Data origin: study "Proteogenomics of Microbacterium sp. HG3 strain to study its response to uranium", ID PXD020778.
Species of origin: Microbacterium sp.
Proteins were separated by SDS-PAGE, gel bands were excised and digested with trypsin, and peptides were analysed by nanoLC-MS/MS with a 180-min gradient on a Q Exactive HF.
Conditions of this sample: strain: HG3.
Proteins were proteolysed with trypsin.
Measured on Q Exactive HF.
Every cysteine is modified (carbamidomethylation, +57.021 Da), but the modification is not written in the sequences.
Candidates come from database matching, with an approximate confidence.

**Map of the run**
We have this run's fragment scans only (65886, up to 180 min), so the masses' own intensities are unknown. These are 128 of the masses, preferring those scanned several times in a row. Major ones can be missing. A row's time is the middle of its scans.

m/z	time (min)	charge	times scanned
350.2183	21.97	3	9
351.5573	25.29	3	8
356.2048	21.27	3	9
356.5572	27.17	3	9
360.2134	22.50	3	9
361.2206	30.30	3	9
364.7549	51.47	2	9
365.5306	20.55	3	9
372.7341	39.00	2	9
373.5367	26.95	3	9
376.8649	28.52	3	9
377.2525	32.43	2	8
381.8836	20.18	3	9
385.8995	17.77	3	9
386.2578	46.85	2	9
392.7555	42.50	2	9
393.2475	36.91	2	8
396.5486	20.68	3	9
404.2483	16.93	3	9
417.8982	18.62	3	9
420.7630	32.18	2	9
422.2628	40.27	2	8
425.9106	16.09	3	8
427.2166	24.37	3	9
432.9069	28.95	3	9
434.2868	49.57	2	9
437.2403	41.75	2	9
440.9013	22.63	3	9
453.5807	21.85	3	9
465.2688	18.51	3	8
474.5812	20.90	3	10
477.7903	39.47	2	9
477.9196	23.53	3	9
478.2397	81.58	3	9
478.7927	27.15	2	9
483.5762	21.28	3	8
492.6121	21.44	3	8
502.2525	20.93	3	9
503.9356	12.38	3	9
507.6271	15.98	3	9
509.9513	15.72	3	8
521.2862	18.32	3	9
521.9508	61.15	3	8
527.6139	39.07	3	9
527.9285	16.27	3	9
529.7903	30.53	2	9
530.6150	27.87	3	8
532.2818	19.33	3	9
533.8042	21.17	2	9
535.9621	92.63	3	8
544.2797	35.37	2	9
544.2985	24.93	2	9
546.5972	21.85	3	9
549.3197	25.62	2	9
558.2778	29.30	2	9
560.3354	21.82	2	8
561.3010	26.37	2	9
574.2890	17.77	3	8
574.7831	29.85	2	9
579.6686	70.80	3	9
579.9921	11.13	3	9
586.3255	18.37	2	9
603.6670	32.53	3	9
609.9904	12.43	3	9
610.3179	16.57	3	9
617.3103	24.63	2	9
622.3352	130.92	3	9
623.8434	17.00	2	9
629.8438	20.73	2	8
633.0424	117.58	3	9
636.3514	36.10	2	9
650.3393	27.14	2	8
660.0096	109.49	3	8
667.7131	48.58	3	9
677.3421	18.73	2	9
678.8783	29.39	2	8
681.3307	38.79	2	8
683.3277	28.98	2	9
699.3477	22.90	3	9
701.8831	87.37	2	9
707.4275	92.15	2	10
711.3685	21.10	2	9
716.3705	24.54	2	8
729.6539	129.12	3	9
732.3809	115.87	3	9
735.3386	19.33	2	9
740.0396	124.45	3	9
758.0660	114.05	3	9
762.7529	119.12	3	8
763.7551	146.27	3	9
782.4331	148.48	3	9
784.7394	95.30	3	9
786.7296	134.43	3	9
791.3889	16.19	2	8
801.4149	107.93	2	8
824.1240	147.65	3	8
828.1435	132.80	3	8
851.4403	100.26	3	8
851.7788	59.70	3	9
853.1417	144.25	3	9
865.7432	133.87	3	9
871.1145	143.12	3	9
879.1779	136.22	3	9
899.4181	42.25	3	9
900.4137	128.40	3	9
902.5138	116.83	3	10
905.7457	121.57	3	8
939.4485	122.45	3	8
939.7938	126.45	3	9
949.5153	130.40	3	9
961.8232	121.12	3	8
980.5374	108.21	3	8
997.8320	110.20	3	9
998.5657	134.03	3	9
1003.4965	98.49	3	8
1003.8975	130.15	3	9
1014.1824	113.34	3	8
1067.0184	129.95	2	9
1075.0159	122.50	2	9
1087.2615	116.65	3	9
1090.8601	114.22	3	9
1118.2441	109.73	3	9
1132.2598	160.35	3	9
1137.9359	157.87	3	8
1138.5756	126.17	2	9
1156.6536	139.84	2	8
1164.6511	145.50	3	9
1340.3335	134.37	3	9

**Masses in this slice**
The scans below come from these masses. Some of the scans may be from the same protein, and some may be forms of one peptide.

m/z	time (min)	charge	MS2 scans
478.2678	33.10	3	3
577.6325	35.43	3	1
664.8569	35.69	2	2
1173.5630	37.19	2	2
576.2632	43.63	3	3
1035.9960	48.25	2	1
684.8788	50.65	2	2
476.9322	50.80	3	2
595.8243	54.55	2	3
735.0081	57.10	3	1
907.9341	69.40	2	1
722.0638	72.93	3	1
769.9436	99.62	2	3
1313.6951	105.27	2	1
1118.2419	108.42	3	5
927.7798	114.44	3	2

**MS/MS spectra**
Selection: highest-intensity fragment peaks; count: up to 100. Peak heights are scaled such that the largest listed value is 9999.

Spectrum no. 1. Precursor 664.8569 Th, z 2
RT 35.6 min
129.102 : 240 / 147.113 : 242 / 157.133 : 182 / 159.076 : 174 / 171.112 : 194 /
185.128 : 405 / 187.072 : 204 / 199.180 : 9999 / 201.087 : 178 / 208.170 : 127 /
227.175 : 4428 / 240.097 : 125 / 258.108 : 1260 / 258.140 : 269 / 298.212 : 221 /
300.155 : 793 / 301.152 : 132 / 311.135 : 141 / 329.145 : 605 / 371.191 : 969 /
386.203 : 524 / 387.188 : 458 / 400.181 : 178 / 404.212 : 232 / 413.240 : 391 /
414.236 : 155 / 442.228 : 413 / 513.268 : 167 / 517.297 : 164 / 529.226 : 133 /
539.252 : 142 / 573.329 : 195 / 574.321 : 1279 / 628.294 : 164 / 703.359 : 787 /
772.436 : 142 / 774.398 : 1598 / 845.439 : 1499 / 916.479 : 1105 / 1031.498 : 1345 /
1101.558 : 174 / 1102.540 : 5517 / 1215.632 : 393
Peaks accounted for: 147.113 [y1 +K], 404.212 [y3 +QQ(deam)], 517.297 [y4 +L], 574.321 [y5 +G], 703.359 [y6 +E], 774.398 [y7 +A], 845.439 [y8 +A], 916.479 [y9 +A], 1031.498 [y10 +D], 1102.540 [y11 +A], 1215.632 [y12 +I], 227.175 [b2 +II], 298.212 [b3 +A], 413.240 [b4 +D], 129.102 [y1-H2O], 386.203 [y3-H2O], 387.188 [y3-NH3], 199.180 [a2], 157.133 [IA-CO internal], 159.076 [AD-CO internal], 171.112 [GL internal], 185.128 [IA internal], 187.072 [AD internal], 201.087 [AE internal], 258.108 [QQ(deam) internal], 300.155 [IAD internal], 329.145 [ADAA internal], 371.191 [LQQ(deam) internal]
Plausible peptides: {"IIADAAAEGLQQ(deam)K": "probable", "IIADAAAEGLQ(deam)QK": "outside chance"}
Same sequence; the site is what is uncertain.
From: 30S ribosomal protein S2 (rpsB, A0ACD4B1K3, Microbacterium maritypicum)

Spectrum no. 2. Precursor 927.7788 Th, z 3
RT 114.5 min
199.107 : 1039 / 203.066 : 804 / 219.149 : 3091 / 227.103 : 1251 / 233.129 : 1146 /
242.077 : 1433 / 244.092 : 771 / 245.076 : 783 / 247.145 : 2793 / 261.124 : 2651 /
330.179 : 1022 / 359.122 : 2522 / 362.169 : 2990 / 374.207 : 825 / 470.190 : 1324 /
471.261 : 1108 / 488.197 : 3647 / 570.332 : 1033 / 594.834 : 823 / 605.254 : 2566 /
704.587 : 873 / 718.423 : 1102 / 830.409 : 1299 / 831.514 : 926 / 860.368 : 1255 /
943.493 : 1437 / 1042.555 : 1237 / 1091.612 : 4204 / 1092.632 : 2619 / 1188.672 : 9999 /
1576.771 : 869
Peaks accounted for: 718.423 [y6], 831.514 [y7 +I], 1091.612 [y9 +PY], 1188.672 [y10 +P], 594.834 [y10++], 1576.771 [y14], 247.145 [b2 +VF], 362.169 [b3 +D], 605.254 [b6 +AGD], 219.149 [a2], 199.107 [EP-CO internal], 203.066 [SD internal], 227.103 [EP internal], 233.129 [PY-CO internal], 244.092 [DAG internal], 245.076 [DE internal], 261.124 [PY internal], 374.207 [PYI internal], 471.261 [PPYI internal], 488.197 [PSTSD internal]
Plausible peptides: {"VFDAGDPSTSDIGSDEPPYIVMELVK": "probable"}

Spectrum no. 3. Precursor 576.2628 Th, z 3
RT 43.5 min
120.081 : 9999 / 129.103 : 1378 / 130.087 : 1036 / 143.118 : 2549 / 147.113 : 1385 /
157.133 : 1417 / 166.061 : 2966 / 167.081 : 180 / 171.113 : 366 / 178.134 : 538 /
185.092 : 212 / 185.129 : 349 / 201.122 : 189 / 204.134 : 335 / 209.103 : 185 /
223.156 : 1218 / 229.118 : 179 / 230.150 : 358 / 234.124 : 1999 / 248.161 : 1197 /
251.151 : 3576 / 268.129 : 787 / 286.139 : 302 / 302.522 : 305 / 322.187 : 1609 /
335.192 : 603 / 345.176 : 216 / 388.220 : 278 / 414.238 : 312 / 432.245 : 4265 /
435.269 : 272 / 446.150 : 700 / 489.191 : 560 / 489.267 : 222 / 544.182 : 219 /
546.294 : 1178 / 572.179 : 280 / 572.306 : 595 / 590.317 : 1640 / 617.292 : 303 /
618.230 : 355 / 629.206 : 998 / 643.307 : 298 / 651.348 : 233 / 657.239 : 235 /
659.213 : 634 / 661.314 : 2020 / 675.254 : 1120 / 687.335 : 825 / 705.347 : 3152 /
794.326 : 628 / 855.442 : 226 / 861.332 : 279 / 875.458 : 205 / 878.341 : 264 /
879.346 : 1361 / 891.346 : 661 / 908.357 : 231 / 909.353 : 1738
Peaks accounted for: no assignments
Plausible peptides: no peptide assigned

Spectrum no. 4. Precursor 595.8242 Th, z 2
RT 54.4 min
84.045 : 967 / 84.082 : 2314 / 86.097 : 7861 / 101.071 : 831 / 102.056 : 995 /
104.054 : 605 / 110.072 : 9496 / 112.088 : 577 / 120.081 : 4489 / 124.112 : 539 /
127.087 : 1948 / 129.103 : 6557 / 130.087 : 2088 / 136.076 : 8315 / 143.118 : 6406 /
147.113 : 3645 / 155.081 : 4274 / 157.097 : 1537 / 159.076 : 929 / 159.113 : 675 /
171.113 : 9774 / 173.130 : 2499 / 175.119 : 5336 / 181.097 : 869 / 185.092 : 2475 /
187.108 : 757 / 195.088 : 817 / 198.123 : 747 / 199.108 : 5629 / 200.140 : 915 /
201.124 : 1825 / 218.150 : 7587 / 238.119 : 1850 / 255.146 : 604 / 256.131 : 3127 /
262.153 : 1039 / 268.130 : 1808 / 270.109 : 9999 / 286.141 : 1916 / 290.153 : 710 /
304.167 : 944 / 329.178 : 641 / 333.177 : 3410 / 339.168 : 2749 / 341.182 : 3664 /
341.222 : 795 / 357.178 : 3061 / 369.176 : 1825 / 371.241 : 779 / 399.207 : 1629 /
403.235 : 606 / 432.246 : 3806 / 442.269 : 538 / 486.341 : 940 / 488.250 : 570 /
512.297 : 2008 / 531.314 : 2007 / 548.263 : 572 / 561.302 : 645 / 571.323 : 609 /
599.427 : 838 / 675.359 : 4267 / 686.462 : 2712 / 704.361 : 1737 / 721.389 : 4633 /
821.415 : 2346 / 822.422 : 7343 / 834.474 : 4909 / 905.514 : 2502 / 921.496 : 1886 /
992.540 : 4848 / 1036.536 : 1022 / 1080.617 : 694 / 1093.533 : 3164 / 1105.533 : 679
Peaks accounted for: 147.113 [y1 +K], 218.150 [y2 +A], 333.177 [y3 +D], 432.246 [y4 +V], 531.314 [y5 +V], 721.389 [y6 +W(kyn)], 834.474 [y7 +I], 905.514 [y8 +A], 992.540 [y9 +S], 199.108 [b2 +TP], 286.141 [b3 +S], 357.178 [b4 +A], 129.103 [y1-H2O], 130.087 [y1-NH3], 200.140 [y2-H2O], 201.124 [y2-NH3], 704.361 [y6-NH3], 181.097 [b2-H2O], 268.130 [b3-H2O], 339.168 [b4-H2O], 171.113 [a2], 238.119 [PSA-H2O internal], 256.131 [PSA internal], 403.235 [IW(kyn)V internal], 84.082 [Imm-K-NH3], 86.097 [Imm-L/I]
Plausible peptides: {"TPSAIW(kyn)VVDAK": "probable"}
From: 30S ribosomal protein S2 (rpsB, A0ACD4B1K3, Microbacterium maritypicum)

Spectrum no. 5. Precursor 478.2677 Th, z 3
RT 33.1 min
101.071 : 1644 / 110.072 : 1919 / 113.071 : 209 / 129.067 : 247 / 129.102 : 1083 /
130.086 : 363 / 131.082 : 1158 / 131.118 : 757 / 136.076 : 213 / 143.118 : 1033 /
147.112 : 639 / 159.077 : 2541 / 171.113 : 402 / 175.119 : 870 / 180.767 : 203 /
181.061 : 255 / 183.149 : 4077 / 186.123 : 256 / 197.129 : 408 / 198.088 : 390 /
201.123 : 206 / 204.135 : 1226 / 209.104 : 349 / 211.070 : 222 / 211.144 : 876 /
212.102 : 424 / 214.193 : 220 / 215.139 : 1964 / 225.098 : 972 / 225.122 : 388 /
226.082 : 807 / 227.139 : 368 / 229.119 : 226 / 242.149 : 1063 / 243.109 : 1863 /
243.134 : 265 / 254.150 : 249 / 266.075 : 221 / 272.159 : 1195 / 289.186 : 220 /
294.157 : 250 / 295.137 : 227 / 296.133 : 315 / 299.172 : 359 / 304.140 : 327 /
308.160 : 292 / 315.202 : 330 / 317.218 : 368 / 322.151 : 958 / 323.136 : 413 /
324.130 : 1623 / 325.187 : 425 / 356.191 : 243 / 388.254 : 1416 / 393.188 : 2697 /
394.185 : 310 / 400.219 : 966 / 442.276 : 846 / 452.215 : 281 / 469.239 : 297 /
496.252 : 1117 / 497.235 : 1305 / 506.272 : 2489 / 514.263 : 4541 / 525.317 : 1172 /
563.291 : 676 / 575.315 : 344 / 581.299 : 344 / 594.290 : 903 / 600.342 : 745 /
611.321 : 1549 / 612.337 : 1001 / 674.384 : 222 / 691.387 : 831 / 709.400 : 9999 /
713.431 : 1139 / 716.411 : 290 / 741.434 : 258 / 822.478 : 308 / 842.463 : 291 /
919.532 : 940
Peaks accounted for: 147.112 [y1 +K], 204.135 [y2 +G], 317.218 [y3 +L], 388.254 [y4 +A], 525.317 [y5 +H], 612.337 [y6 +S], 709.400 [y7 +P], 822.478 [y8 +L], 919.532 [y9 +P], 159.077 [b2 +TG], 272.159 [b3 +L], 400.219 [b4 +Q], 514.263 [b5 +N], 611.321 [b6 +P], 129.102 [y1-H2O], 130.086 [y1-NH3], 186.123 [y2-H2O], 691.387 [y7-H2O], 254.150 [b3-H2O], 496.252 [b5-H2O], 497.235 [b5-NH3], 594.290 [b6-NH3], 131.082 [a2], 143.118 [GL-CO internal], 171.113 [GL internal], 183.149 [PL-CO internal], 209.104 [HA internal], 211.144 [PL internal], 212.102 [NP internal], 225.098 [SH internal], 242.149 [LQ internal], 243.109 [QN internal], 296.133 [SHA internal], 299.172 [GLQ internal], 304.140 [PSH-H2O internal], 322.151 [PSH internal], 325.187 [NPL internal], 356.191 [LQN internal], 393.188 [PSHA internal], 506.272 [PSHAL internal], 563.291 [PSHALG internal], 101.071 [Imm-Q], 110.072 [Imm-H]
Plausible peptides: {"TGLQNPLPSHALGK": "secure"}

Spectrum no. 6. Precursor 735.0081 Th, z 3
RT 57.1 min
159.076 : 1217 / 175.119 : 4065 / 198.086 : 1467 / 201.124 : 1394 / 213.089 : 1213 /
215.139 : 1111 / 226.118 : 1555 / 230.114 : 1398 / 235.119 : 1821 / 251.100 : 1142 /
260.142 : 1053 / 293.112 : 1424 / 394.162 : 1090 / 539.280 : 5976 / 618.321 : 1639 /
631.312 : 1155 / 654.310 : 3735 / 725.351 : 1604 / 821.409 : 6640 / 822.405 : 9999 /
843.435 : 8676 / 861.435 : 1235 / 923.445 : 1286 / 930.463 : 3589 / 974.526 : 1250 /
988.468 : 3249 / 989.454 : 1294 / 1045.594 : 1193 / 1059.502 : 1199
Peaks accounted for: 539.280 [y5], 654.310 [y6 +N(deam)], 725.351 [y7 +A], 822.405 [y8 +P], 923.445 [y9 +T], 260.142 [b2 +MK], 631.312 [b5 +ELE], 988.468 [b8 +ELD], 394.162 [YET internal]
Plausible peptides: {"MKELEELDYETPAN(deam)SGFTK": "probable"}
From: 30S ribosomal protein S2 (rpsB, A0ACD4B1K3, Microbacterium maritypicum)

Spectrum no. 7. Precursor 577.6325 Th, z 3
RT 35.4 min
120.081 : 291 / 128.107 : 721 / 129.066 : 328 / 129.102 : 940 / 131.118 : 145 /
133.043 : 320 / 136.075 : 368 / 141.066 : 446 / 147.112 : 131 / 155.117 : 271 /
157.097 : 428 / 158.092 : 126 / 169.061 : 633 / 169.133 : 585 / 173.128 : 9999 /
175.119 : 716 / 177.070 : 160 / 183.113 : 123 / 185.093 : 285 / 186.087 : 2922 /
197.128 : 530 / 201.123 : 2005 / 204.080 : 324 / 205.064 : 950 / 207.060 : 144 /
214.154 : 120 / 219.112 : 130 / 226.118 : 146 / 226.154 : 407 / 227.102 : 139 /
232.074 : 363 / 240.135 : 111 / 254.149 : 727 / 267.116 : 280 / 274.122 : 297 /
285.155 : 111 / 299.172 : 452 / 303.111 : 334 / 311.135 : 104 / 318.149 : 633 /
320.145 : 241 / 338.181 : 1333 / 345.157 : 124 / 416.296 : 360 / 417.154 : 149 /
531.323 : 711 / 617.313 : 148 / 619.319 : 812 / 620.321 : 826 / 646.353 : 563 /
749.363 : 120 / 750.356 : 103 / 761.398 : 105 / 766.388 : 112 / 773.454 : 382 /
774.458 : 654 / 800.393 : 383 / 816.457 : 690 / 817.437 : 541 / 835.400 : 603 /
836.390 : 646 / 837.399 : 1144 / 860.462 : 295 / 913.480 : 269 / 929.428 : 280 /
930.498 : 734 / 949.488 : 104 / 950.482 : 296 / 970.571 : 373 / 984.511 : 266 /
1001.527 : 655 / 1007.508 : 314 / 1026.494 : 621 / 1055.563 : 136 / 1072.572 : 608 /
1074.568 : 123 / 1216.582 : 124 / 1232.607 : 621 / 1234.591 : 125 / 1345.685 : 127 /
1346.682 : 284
Peaks accounted for: 147.112 [y1 +K], 416.296 [y3 +RL], 531.323 [y4 +D], 646.353 [y5 +D], 816.457 [y7 +GI], 930.498 [y8 +N], 1001.527 [y9 +A], 1072.572 [y10 +A], 1232.607 [y11 +C], 1345.685 [y12 +I], 201.123 [b2 +TV], 129.102 [y1-H2O], 913.480 [y8-NH3], 984.511 [y9-NH3], 183.113 [b2-H2O], 240.135 [b3-H2O], 173.128 [a2], 285.155 [VGQ internal], 299.172 [GQI internal], 303.111 [CAA internal], 345.157 [ICA internal], 417.154 [CAAN internal], 133.043 [Imm-C(cam)]
Plausible peptides: {"TVGQICAANGIDDRLK": "secure"}

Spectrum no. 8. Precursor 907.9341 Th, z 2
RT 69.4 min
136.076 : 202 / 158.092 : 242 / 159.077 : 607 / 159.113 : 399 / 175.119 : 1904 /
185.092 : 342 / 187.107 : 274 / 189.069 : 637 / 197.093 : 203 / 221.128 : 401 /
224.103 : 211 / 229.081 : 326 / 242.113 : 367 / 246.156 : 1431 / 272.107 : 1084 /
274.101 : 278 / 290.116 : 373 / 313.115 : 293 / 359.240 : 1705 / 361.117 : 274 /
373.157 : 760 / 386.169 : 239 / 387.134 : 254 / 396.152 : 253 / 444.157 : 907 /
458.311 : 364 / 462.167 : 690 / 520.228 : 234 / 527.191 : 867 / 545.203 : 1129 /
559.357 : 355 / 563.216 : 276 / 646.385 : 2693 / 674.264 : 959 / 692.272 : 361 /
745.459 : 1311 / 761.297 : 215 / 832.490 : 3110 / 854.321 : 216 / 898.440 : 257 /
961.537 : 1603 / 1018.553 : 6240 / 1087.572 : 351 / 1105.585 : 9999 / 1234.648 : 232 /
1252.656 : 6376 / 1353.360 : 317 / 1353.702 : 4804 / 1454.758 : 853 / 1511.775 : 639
Peaks accounted for: 175.119 [y1 +R], 246.156 [y2 +A], 359.240 [y3 +L], 458.311 [y4 +V], 559.357 [y5 +T], 646.385 [y6 +S], 745.459 [y7 +V], 832.490 [y8 +S], 961.537 [y9 +E], 1018.553 [y10 +G], 1105.585 [y11 +S], 1252.656 [y12 +F], 1353.702 [y13 +T], 1454.758 [y14 +T], 1511.775 [y15 +G], 361.117 [b4], 462.167 [b5 +T], 563.216 [b6 +T], 158.092 [y1-NH3], 1087.572 [y11-H2O], 1234.648 [y12-H2O], 444.157 [b5-H2O], 545.203 [b6-H2O], 692.272 [b7-H2O], 159.077 [GT internal], 159.113 [SV-CO internal], 187.107 [SV internal], 189.069 [MG internal], 272.107 [MGT-H2O internal], 274.101 [SGE internal], 290.116 [MGT internal]
Plausible peptides: {"GDMGTTFSGESVSTVLAR": "secure"}
From: Peptide ABC transporter (dppB, A0A4Y4B536, Microbacterium maritypicum)

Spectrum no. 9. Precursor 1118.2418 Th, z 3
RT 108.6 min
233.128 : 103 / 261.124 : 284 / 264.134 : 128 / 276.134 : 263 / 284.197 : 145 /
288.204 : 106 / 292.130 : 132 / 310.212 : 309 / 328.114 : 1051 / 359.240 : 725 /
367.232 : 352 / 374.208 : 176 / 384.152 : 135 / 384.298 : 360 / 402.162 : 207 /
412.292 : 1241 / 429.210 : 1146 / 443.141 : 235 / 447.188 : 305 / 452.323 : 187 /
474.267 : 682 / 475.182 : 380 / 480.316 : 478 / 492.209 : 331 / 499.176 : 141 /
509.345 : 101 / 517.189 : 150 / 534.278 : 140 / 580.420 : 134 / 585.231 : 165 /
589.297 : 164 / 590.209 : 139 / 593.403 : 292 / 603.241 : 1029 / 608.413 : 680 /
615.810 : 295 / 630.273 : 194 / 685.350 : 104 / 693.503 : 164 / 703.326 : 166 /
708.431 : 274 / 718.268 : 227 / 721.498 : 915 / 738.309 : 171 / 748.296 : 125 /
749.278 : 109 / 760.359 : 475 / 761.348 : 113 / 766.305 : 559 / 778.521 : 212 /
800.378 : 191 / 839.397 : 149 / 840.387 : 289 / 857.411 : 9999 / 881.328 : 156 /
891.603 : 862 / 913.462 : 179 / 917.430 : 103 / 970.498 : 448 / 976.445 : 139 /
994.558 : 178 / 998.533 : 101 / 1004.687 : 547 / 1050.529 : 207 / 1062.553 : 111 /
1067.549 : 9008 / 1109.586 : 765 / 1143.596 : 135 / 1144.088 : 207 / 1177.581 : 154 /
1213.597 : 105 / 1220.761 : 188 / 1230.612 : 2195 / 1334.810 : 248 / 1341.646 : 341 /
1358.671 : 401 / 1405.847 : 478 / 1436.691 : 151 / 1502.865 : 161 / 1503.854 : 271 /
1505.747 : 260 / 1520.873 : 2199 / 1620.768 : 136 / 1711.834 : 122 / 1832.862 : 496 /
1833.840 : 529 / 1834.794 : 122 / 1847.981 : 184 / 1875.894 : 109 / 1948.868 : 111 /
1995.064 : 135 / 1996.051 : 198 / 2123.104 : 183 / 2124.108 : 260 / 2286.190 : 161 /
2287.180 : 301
Peaks accounted for: 288.204 [y2 +IR], 359.240 [y3 +A], 474.267 [y4 +D], 589.297 [y5 +D], 760.359 [y7 +GN], 857.411 [y8 +P], 429.210 [y8++], 970.498 [y9 +I], 1067.549 [y10 +P], 534.278 [y10++], 1230.612 [y11 +Y], 615.810 [y11++], 1358.671 [y12 +Q], 1505.747 [y13 +F], 1620.768 [y14 +D], 1832.862 [y16 +PD], 412.292 [b4], 509.345 [b5 +P], 608.413 [b6 +V], 721.498 [b7 +I], 778.521 [b8 +G], 891.603 [b9 +I], 1004.687 [b10 +L], 1220.761 [b12 +DT], 1334.810 [b13 +N], 1405.847 [b14 +A], 1520.873 [b15 +D], 1847.981 [b18 +PDD], 2123.104 [b20 +FQ], 1143.596 [b21++ +Y], 839.397 [y8-H2O], 840.387 [y8-NH3], 1050.529 [y10-NH3], 1213.597 [y11-NH3], 1341.646 [y12-NH3], 1502.865 [b15-H2O], 1503.854 [b15-NH3], 384.298 [a4], 580.420 [a6], 693.503 [a7], 233.128 [YP-CO internal], 261.124 [YP internal], 264.134 [QY-CO internal], 276.134 [FQ internal], 284.197 [LGI internal], 292.130 [QY internal], 310.212 [IPV internal], 328.114 [DPD internal], 367.232 [GIPV internal], 374.208 [YPI internal], 384.152 [PGND internal], 402.162 [DTNA internal], 443.141 [DPDD internal], 475.182 [PDDF internal], 480.316 [PVIGI internal], 499.176 [PGNDD internal], 593.403 [PVIGIL internal], 603.241 [PDDFQ internal], 766.305 [PDDFQY internal], 1144.088 [b21++ M+1], 2124.108 [b20 M+1]
Plausible peptides: {"KLGIPVIGILDTNADPDDFQYPIPGNDDAIR": "secure"}
From: 30S ribosomal protein S2 (rpsB, A0ACD4B1K3, Microbacterium maritypicum)

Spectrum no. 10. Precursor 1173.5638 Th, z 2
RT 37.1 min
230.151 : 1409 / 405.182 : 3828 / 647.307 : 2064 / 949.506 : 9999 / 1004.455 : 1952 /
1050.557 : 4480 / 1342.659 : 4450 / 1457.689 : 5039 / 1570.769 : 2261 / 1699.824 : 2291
Peaks accounted for: 949.506 [y9], 1050.557 [y10 +T], 1342.659 [y12 +YE], 1457.689 [y13 +D], 1570.769 [y14 +L], 1699.824 [y15 +E], 405.182 [b3 +M(ox)KE], 647.307 [b5 +LE], 1004.455 [b8 +ELD], 230.151 [TK internal]
Plausible peptides: {"M(ox)KELEELDYETPANSGFTKK": "probable"}
From: 30S ribosomal protein S2 (rpsB, A0ACD4B1K3, Microbacterium maritypicum)

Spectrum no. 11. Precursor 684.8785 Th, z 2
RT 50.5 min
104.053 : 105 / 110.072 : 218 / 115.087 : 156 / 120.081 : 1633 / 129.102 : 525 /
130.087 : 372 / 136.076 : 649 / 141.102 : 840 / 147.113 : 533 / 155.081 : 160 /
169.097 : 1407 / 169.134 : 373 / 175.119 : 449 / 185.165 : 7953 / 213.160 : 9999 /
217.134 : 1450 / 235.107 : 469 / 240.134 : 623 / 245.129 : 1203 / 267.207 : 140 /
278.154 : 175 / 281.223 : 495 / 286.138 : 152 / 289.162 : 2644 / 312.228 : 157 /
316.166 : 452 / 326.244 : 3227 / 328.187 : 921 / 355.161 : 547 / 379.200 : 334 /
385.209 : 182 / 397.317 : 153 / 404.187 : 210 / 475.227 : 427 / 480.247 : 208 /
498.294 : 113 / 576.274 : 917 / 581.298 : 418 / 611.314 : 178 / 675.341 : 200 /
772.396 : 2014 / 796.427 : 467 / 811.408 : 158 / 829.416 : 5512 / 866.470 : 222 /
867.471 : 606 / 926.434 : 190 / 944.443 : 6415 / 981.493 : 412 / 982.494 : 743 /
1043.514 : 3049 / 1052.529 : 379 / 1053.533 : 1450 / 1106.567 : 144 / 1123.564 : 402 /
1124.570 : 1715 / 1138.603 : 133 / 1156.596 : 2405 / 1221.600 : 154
Peaks accounted for: 175.119 [y1 +R], 289.162 [y3 +GG], 404.187 [y4 +D], 475.227 [y5 +A], 576.274 [y6 +T], 675.341 [y7 +V], 772.396 [y8 +P], 829.416 [y9 +G], 944.443 [y10 +D], 1043.514 [y11 +V], 1156.596 [y12 +L], 213.160 [b2 +IV], 326.244 [b3 +L], 811.408 [y9-H2O], 926.434 [y10-H2O], 185.165 [a2], 155.081 [GP internal], 312.228 [VLV internal], 328.187 [LVD internal], 385.209 [LVDG internal]
Plausible peptides: {"IVLVDGPVTADGGR": "secure"}
Probable co-eluting peptide: FPAADATLTTTMK, charge 2, m/z 684.35; its peaks: 147.113 [y1], 245.129 [b2], 278.154 [y2], 316.166 [b3], 379.200 [y3], 480.247 [y4], 581.298 [y5], 866.470 [y8], 981.493 [y9], 1052.529 [y10], 1123.564 [y11]

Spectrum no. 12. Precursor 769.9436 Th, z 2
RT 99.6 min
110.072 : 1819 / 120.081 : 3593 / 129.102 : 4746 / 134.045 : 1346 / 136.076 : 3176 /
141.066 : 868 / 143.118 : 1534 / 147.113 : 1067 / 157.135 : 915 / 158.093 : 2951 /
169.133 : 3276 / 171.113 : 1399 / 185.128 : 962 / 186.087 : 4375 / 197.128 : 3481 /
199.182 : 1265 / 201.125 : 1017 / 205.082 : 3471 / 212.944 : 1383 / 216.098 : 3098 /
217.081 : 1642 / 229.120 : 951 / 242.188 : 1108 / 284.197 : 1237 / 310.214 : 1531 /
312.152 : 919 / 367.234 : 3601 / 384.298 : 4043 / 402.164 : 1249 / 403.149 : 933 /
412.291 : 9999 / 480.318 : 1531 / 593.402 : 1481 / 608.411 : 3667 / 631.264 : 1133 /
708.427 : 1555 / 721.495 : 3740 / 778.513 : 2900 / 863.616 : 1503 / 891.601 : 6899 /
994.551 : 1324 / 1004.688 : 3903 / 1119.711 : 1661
Against scan 9, the neutral mass is about 1813.83 Da lighter. Recurring here: scan 9's b4, b6, b7, b8, b9 and b10.
Peaks accounted for: 134.045 [y1 +D], 205.082 [y2 +A], 242.188 [b2 +KL], 412.291 [b4 +GI], 608.411 [b6 +PV], 721.495 [b7 +I], 778.513 [b8 +G], 891.601 [b9 +I], 1004.688 [b10 +L], 1119.711 [b11 +D], 402.164 [y4-H2O], 403.149 [y4-NH3], 631.264 [y6-NH3], 384.298 [a4], 143.118 [LG-CO internal], 158.093 [NA-CO internal], 169.133 [PV-CO internal], 171.113 [LG internal], 186.087 [NA internal], 197.128 [PV internal], 201.125 [LD-CO internal], 216.098 [TN internal], 217.081 [DT internal], 229.120 [LD internal], 284.197 [LGI internal], 310.214 [IPV internal], 367.234 [GIPV internal], 480.318 [PVIGI internal], 593.402 [PVIGIL internal]
Plausible peptides: {"KLGIPVIGILDTNAD": "secure"}
From: 30S ribosomal protein S2 (rpsB, A0ACD4B1K3, Microbacterium maritypicum)

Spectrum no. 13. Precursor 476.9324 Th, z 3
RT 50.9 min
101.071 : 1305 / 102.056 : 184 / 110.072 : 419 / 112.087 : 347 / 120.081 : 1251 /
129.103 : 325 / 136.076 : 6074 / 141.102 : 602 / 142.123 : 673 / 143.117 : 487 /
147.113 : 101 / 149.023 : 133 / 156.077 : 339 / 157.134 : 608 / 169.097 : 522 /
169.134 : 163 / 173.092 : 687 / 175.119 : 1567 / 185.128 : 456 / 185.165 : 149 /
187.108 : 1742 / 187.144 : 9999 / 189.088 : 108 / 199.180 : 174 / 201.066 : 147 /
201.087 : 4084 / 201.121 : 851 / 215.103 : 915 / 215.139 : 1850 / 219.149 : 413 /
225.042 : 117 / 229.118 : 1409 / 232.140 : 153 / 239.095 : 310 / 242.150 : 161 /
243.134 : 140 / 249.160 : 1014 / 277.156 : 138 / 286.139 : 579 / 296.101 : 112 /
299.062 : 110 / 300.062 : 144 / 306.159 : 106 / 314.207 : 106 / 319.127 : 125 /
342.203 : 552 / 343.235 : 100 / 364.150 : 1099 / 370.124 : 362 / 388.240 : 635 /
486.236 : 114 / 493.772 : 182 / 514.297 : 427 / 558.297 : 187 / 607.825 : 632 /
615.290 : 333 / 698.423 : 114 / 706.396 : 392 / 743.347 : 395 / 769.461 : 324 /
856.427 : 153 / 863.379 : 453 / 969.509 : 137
Peaks accounted for: 175.119 [y1 +R], 388.240 [y3 +GR], 493.772 [y8++], 558.297 [y9++ +E], 607.825 [y10++ +V], 215.139 [b2 +TI], 314.207 [b3 +V], 486.236 [y4-NH3], 243.134 [y4-H2O++], 615.290 [y5-NH3], 743.347 [y6-NH3], 856.427 [y7-NH3], 969.509 [y8-NH3], 187.144 [a2], 342.203 [IVE internal], 101.071 [Imm-Q], 102.056 [Imm-E], 112.087 [Imm-R-NH3]
Plausible peptides: {"TIVELLQEDGRR": "probable"}
From: Lrp/AsnC family transcriptional regulator (NMQ05_13260, A0ACD4B331, Microbacterium maritypicum)

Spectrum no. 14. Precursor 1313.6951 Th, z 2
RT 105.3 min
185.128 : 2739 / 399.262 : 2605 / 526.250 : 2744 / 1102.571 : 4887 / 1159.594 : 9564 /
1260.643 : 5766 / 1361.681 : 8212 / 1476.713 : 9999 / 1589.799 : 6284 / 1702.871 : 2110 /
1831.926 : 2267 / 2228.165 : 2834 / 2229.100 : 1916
Peaks accounted for: 1102.571 [y10], 1159.594 [y11 +G], 1260.643 [y12 +T], 1361.681 [y13 +T], 1476.713 [y14 +D], 1589.799 [y15 +L], 1702.871 [y16 +L], 1831.926 [y17 +E], 185.128 [b2 +AL], 399.262 [b4 +LT], 526.250 [PEGLE internal]
Plausible peptides: {"ALLTPEGLELLDTTGPIESTTEVAR": "probable"}

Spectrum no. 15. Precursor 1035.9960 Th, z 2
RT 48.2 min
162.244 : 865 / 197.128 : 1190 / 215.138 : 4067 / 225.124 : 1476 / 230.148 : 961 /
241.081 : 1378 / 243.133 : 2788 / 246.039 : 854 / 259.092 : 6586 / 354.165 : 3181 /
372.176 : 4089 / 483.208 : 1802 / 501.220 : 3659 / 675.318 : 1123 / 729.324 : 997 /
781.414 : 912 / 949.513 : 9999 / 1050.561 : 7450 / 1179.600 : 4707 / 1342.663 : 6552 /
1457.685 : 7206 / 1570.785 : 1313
Compared with scan 10, the neutral mass is about 275.14 Da lighter. The peaks in common include that scan's y9, y10, y12, y13 and y14. Shifted by that mass: that scan's b5 to 372.176 (b3 here), b8 to 729.324 (b6 here).
Peaks accounted for: 781.414 [y7], 949.513 [y9 +PA], 1050.561 [y10 +T], 1179.600 [y11 +E], 1342.663 [y12 +Y], 1457.685 [y13 +D], 1570.785 [y14 +L], 243.133 [b2 +EL], 372.176 [b3 +E], 501.220 [b4 +E], 729.324 [b6 +LD], 225.124 [b2-H2O], 354.165 [b3-H2O], 483.208 [b4-H2O], 215.138 [a2], 230.148 [TK internal], 241.081 [EE-H2O internal], 259.092 [EE internal]
Plausible peptides: {"ELEELDYETPANSGFTKK": "secure"}
From: 30S ribosomal protein S2 (rpsB, A0ACD4B1K3, Microbacterium maritypicum)

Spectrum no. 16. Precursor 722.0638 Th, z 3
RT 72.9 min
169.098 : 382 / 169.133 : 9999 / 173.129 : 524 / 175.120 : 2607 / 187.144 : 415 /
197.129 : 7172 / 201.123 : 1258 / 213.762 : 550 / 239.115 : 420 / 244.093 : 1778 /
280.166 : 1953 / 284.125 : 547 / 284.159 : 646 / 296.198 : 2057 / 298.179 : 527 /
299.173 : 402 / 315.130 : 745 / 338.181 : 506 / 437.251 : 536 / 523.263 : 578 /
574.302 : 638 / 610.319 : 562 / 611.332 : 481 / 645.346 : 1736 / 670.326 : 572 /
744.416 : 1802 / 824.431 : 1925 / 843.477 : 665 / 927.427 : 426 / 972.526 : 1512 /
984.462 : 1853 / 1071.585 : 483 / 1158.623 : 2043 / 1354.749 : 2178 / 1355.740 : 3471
Peaks accounted for: 175.120 [y1 +R], 338.181 [y2 +Y], 437.251 [y3 +V], 574.302 [y4 +H], 645.346 [y5 +A], 744.416 [y6 +V], 843.477 [y7 +V], 972.526 [y8 +E], 1071.585 [y9 +V], 1158.623 [y10 +S], 1354.749 [y12 +PV], 201.123 [b2 +LS], 298.179 [b3 +P], 280.166 [b3-H2O], 173.129 [a2], 244.093 [GAD internal], 284.125 [DAP internal], 284.159 [SPV internal], 296.198 [PVV internal], 315.130 [GADA internal]
Plausible peptides: {"LSPVVGADAPVSVEVVAHVYR": "secure"}

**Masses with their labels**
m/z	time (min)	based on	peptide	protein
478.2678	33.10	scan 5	TGLQNPLPSHALGK	-
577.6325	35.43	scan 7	TVGQICAANGIDDRLK	-
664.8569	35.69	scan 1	IIADAAAEGLQQ(deam)K (site uncertain)	rpsB
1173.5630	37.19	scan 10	M(ox)KELEELDYETPANSGFTKK	rpsB
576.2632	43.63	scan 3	no label	-
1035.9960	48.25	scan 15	ELEELDYETPANSGFTKK	rpsB
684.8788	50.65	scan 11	IVLVDGPVTADGGR	-
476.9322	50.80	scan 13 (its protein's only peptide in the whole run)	TIVELLQEDGRR	Lrp/AsnC family transcriptional regulator (A0ACD4B331) (rests on one peptide)
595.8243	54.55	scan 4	TPSAIW(kyn)VVDAK	rpsB
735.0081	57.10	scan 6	MKELEELDYETPAN(deam)SGFTK	rpsB
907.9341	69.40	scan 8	GDMGTTFSGESVSTVLAR	dppB
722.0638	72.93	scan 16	LSPVVGADAPVSVEVVAHVYR	-
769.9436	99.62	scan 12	KLGIPVIGILDTNAD	rpsB
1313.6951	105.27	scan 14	ALLTPEGLELLDTTGPIESTTEVAR	-
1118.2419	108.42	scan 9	KLGIPVIGILDTNADPDDFQYPIPGNDDAIR	rpsB
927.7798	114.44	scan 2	VFDAGDPSTSDIGSDEPPYIVMELVK	-

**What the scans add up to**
- Scans 1, 4, 6, 9, 10, 12 and 15: 7 peptides of 30S ribosomal protein S2 (rpsB, A0ACD4B1K3, Microbacterium maritypicum). These scans cover residues 114-133, 158-168, 179-209 and 217-229 of its 316 residues.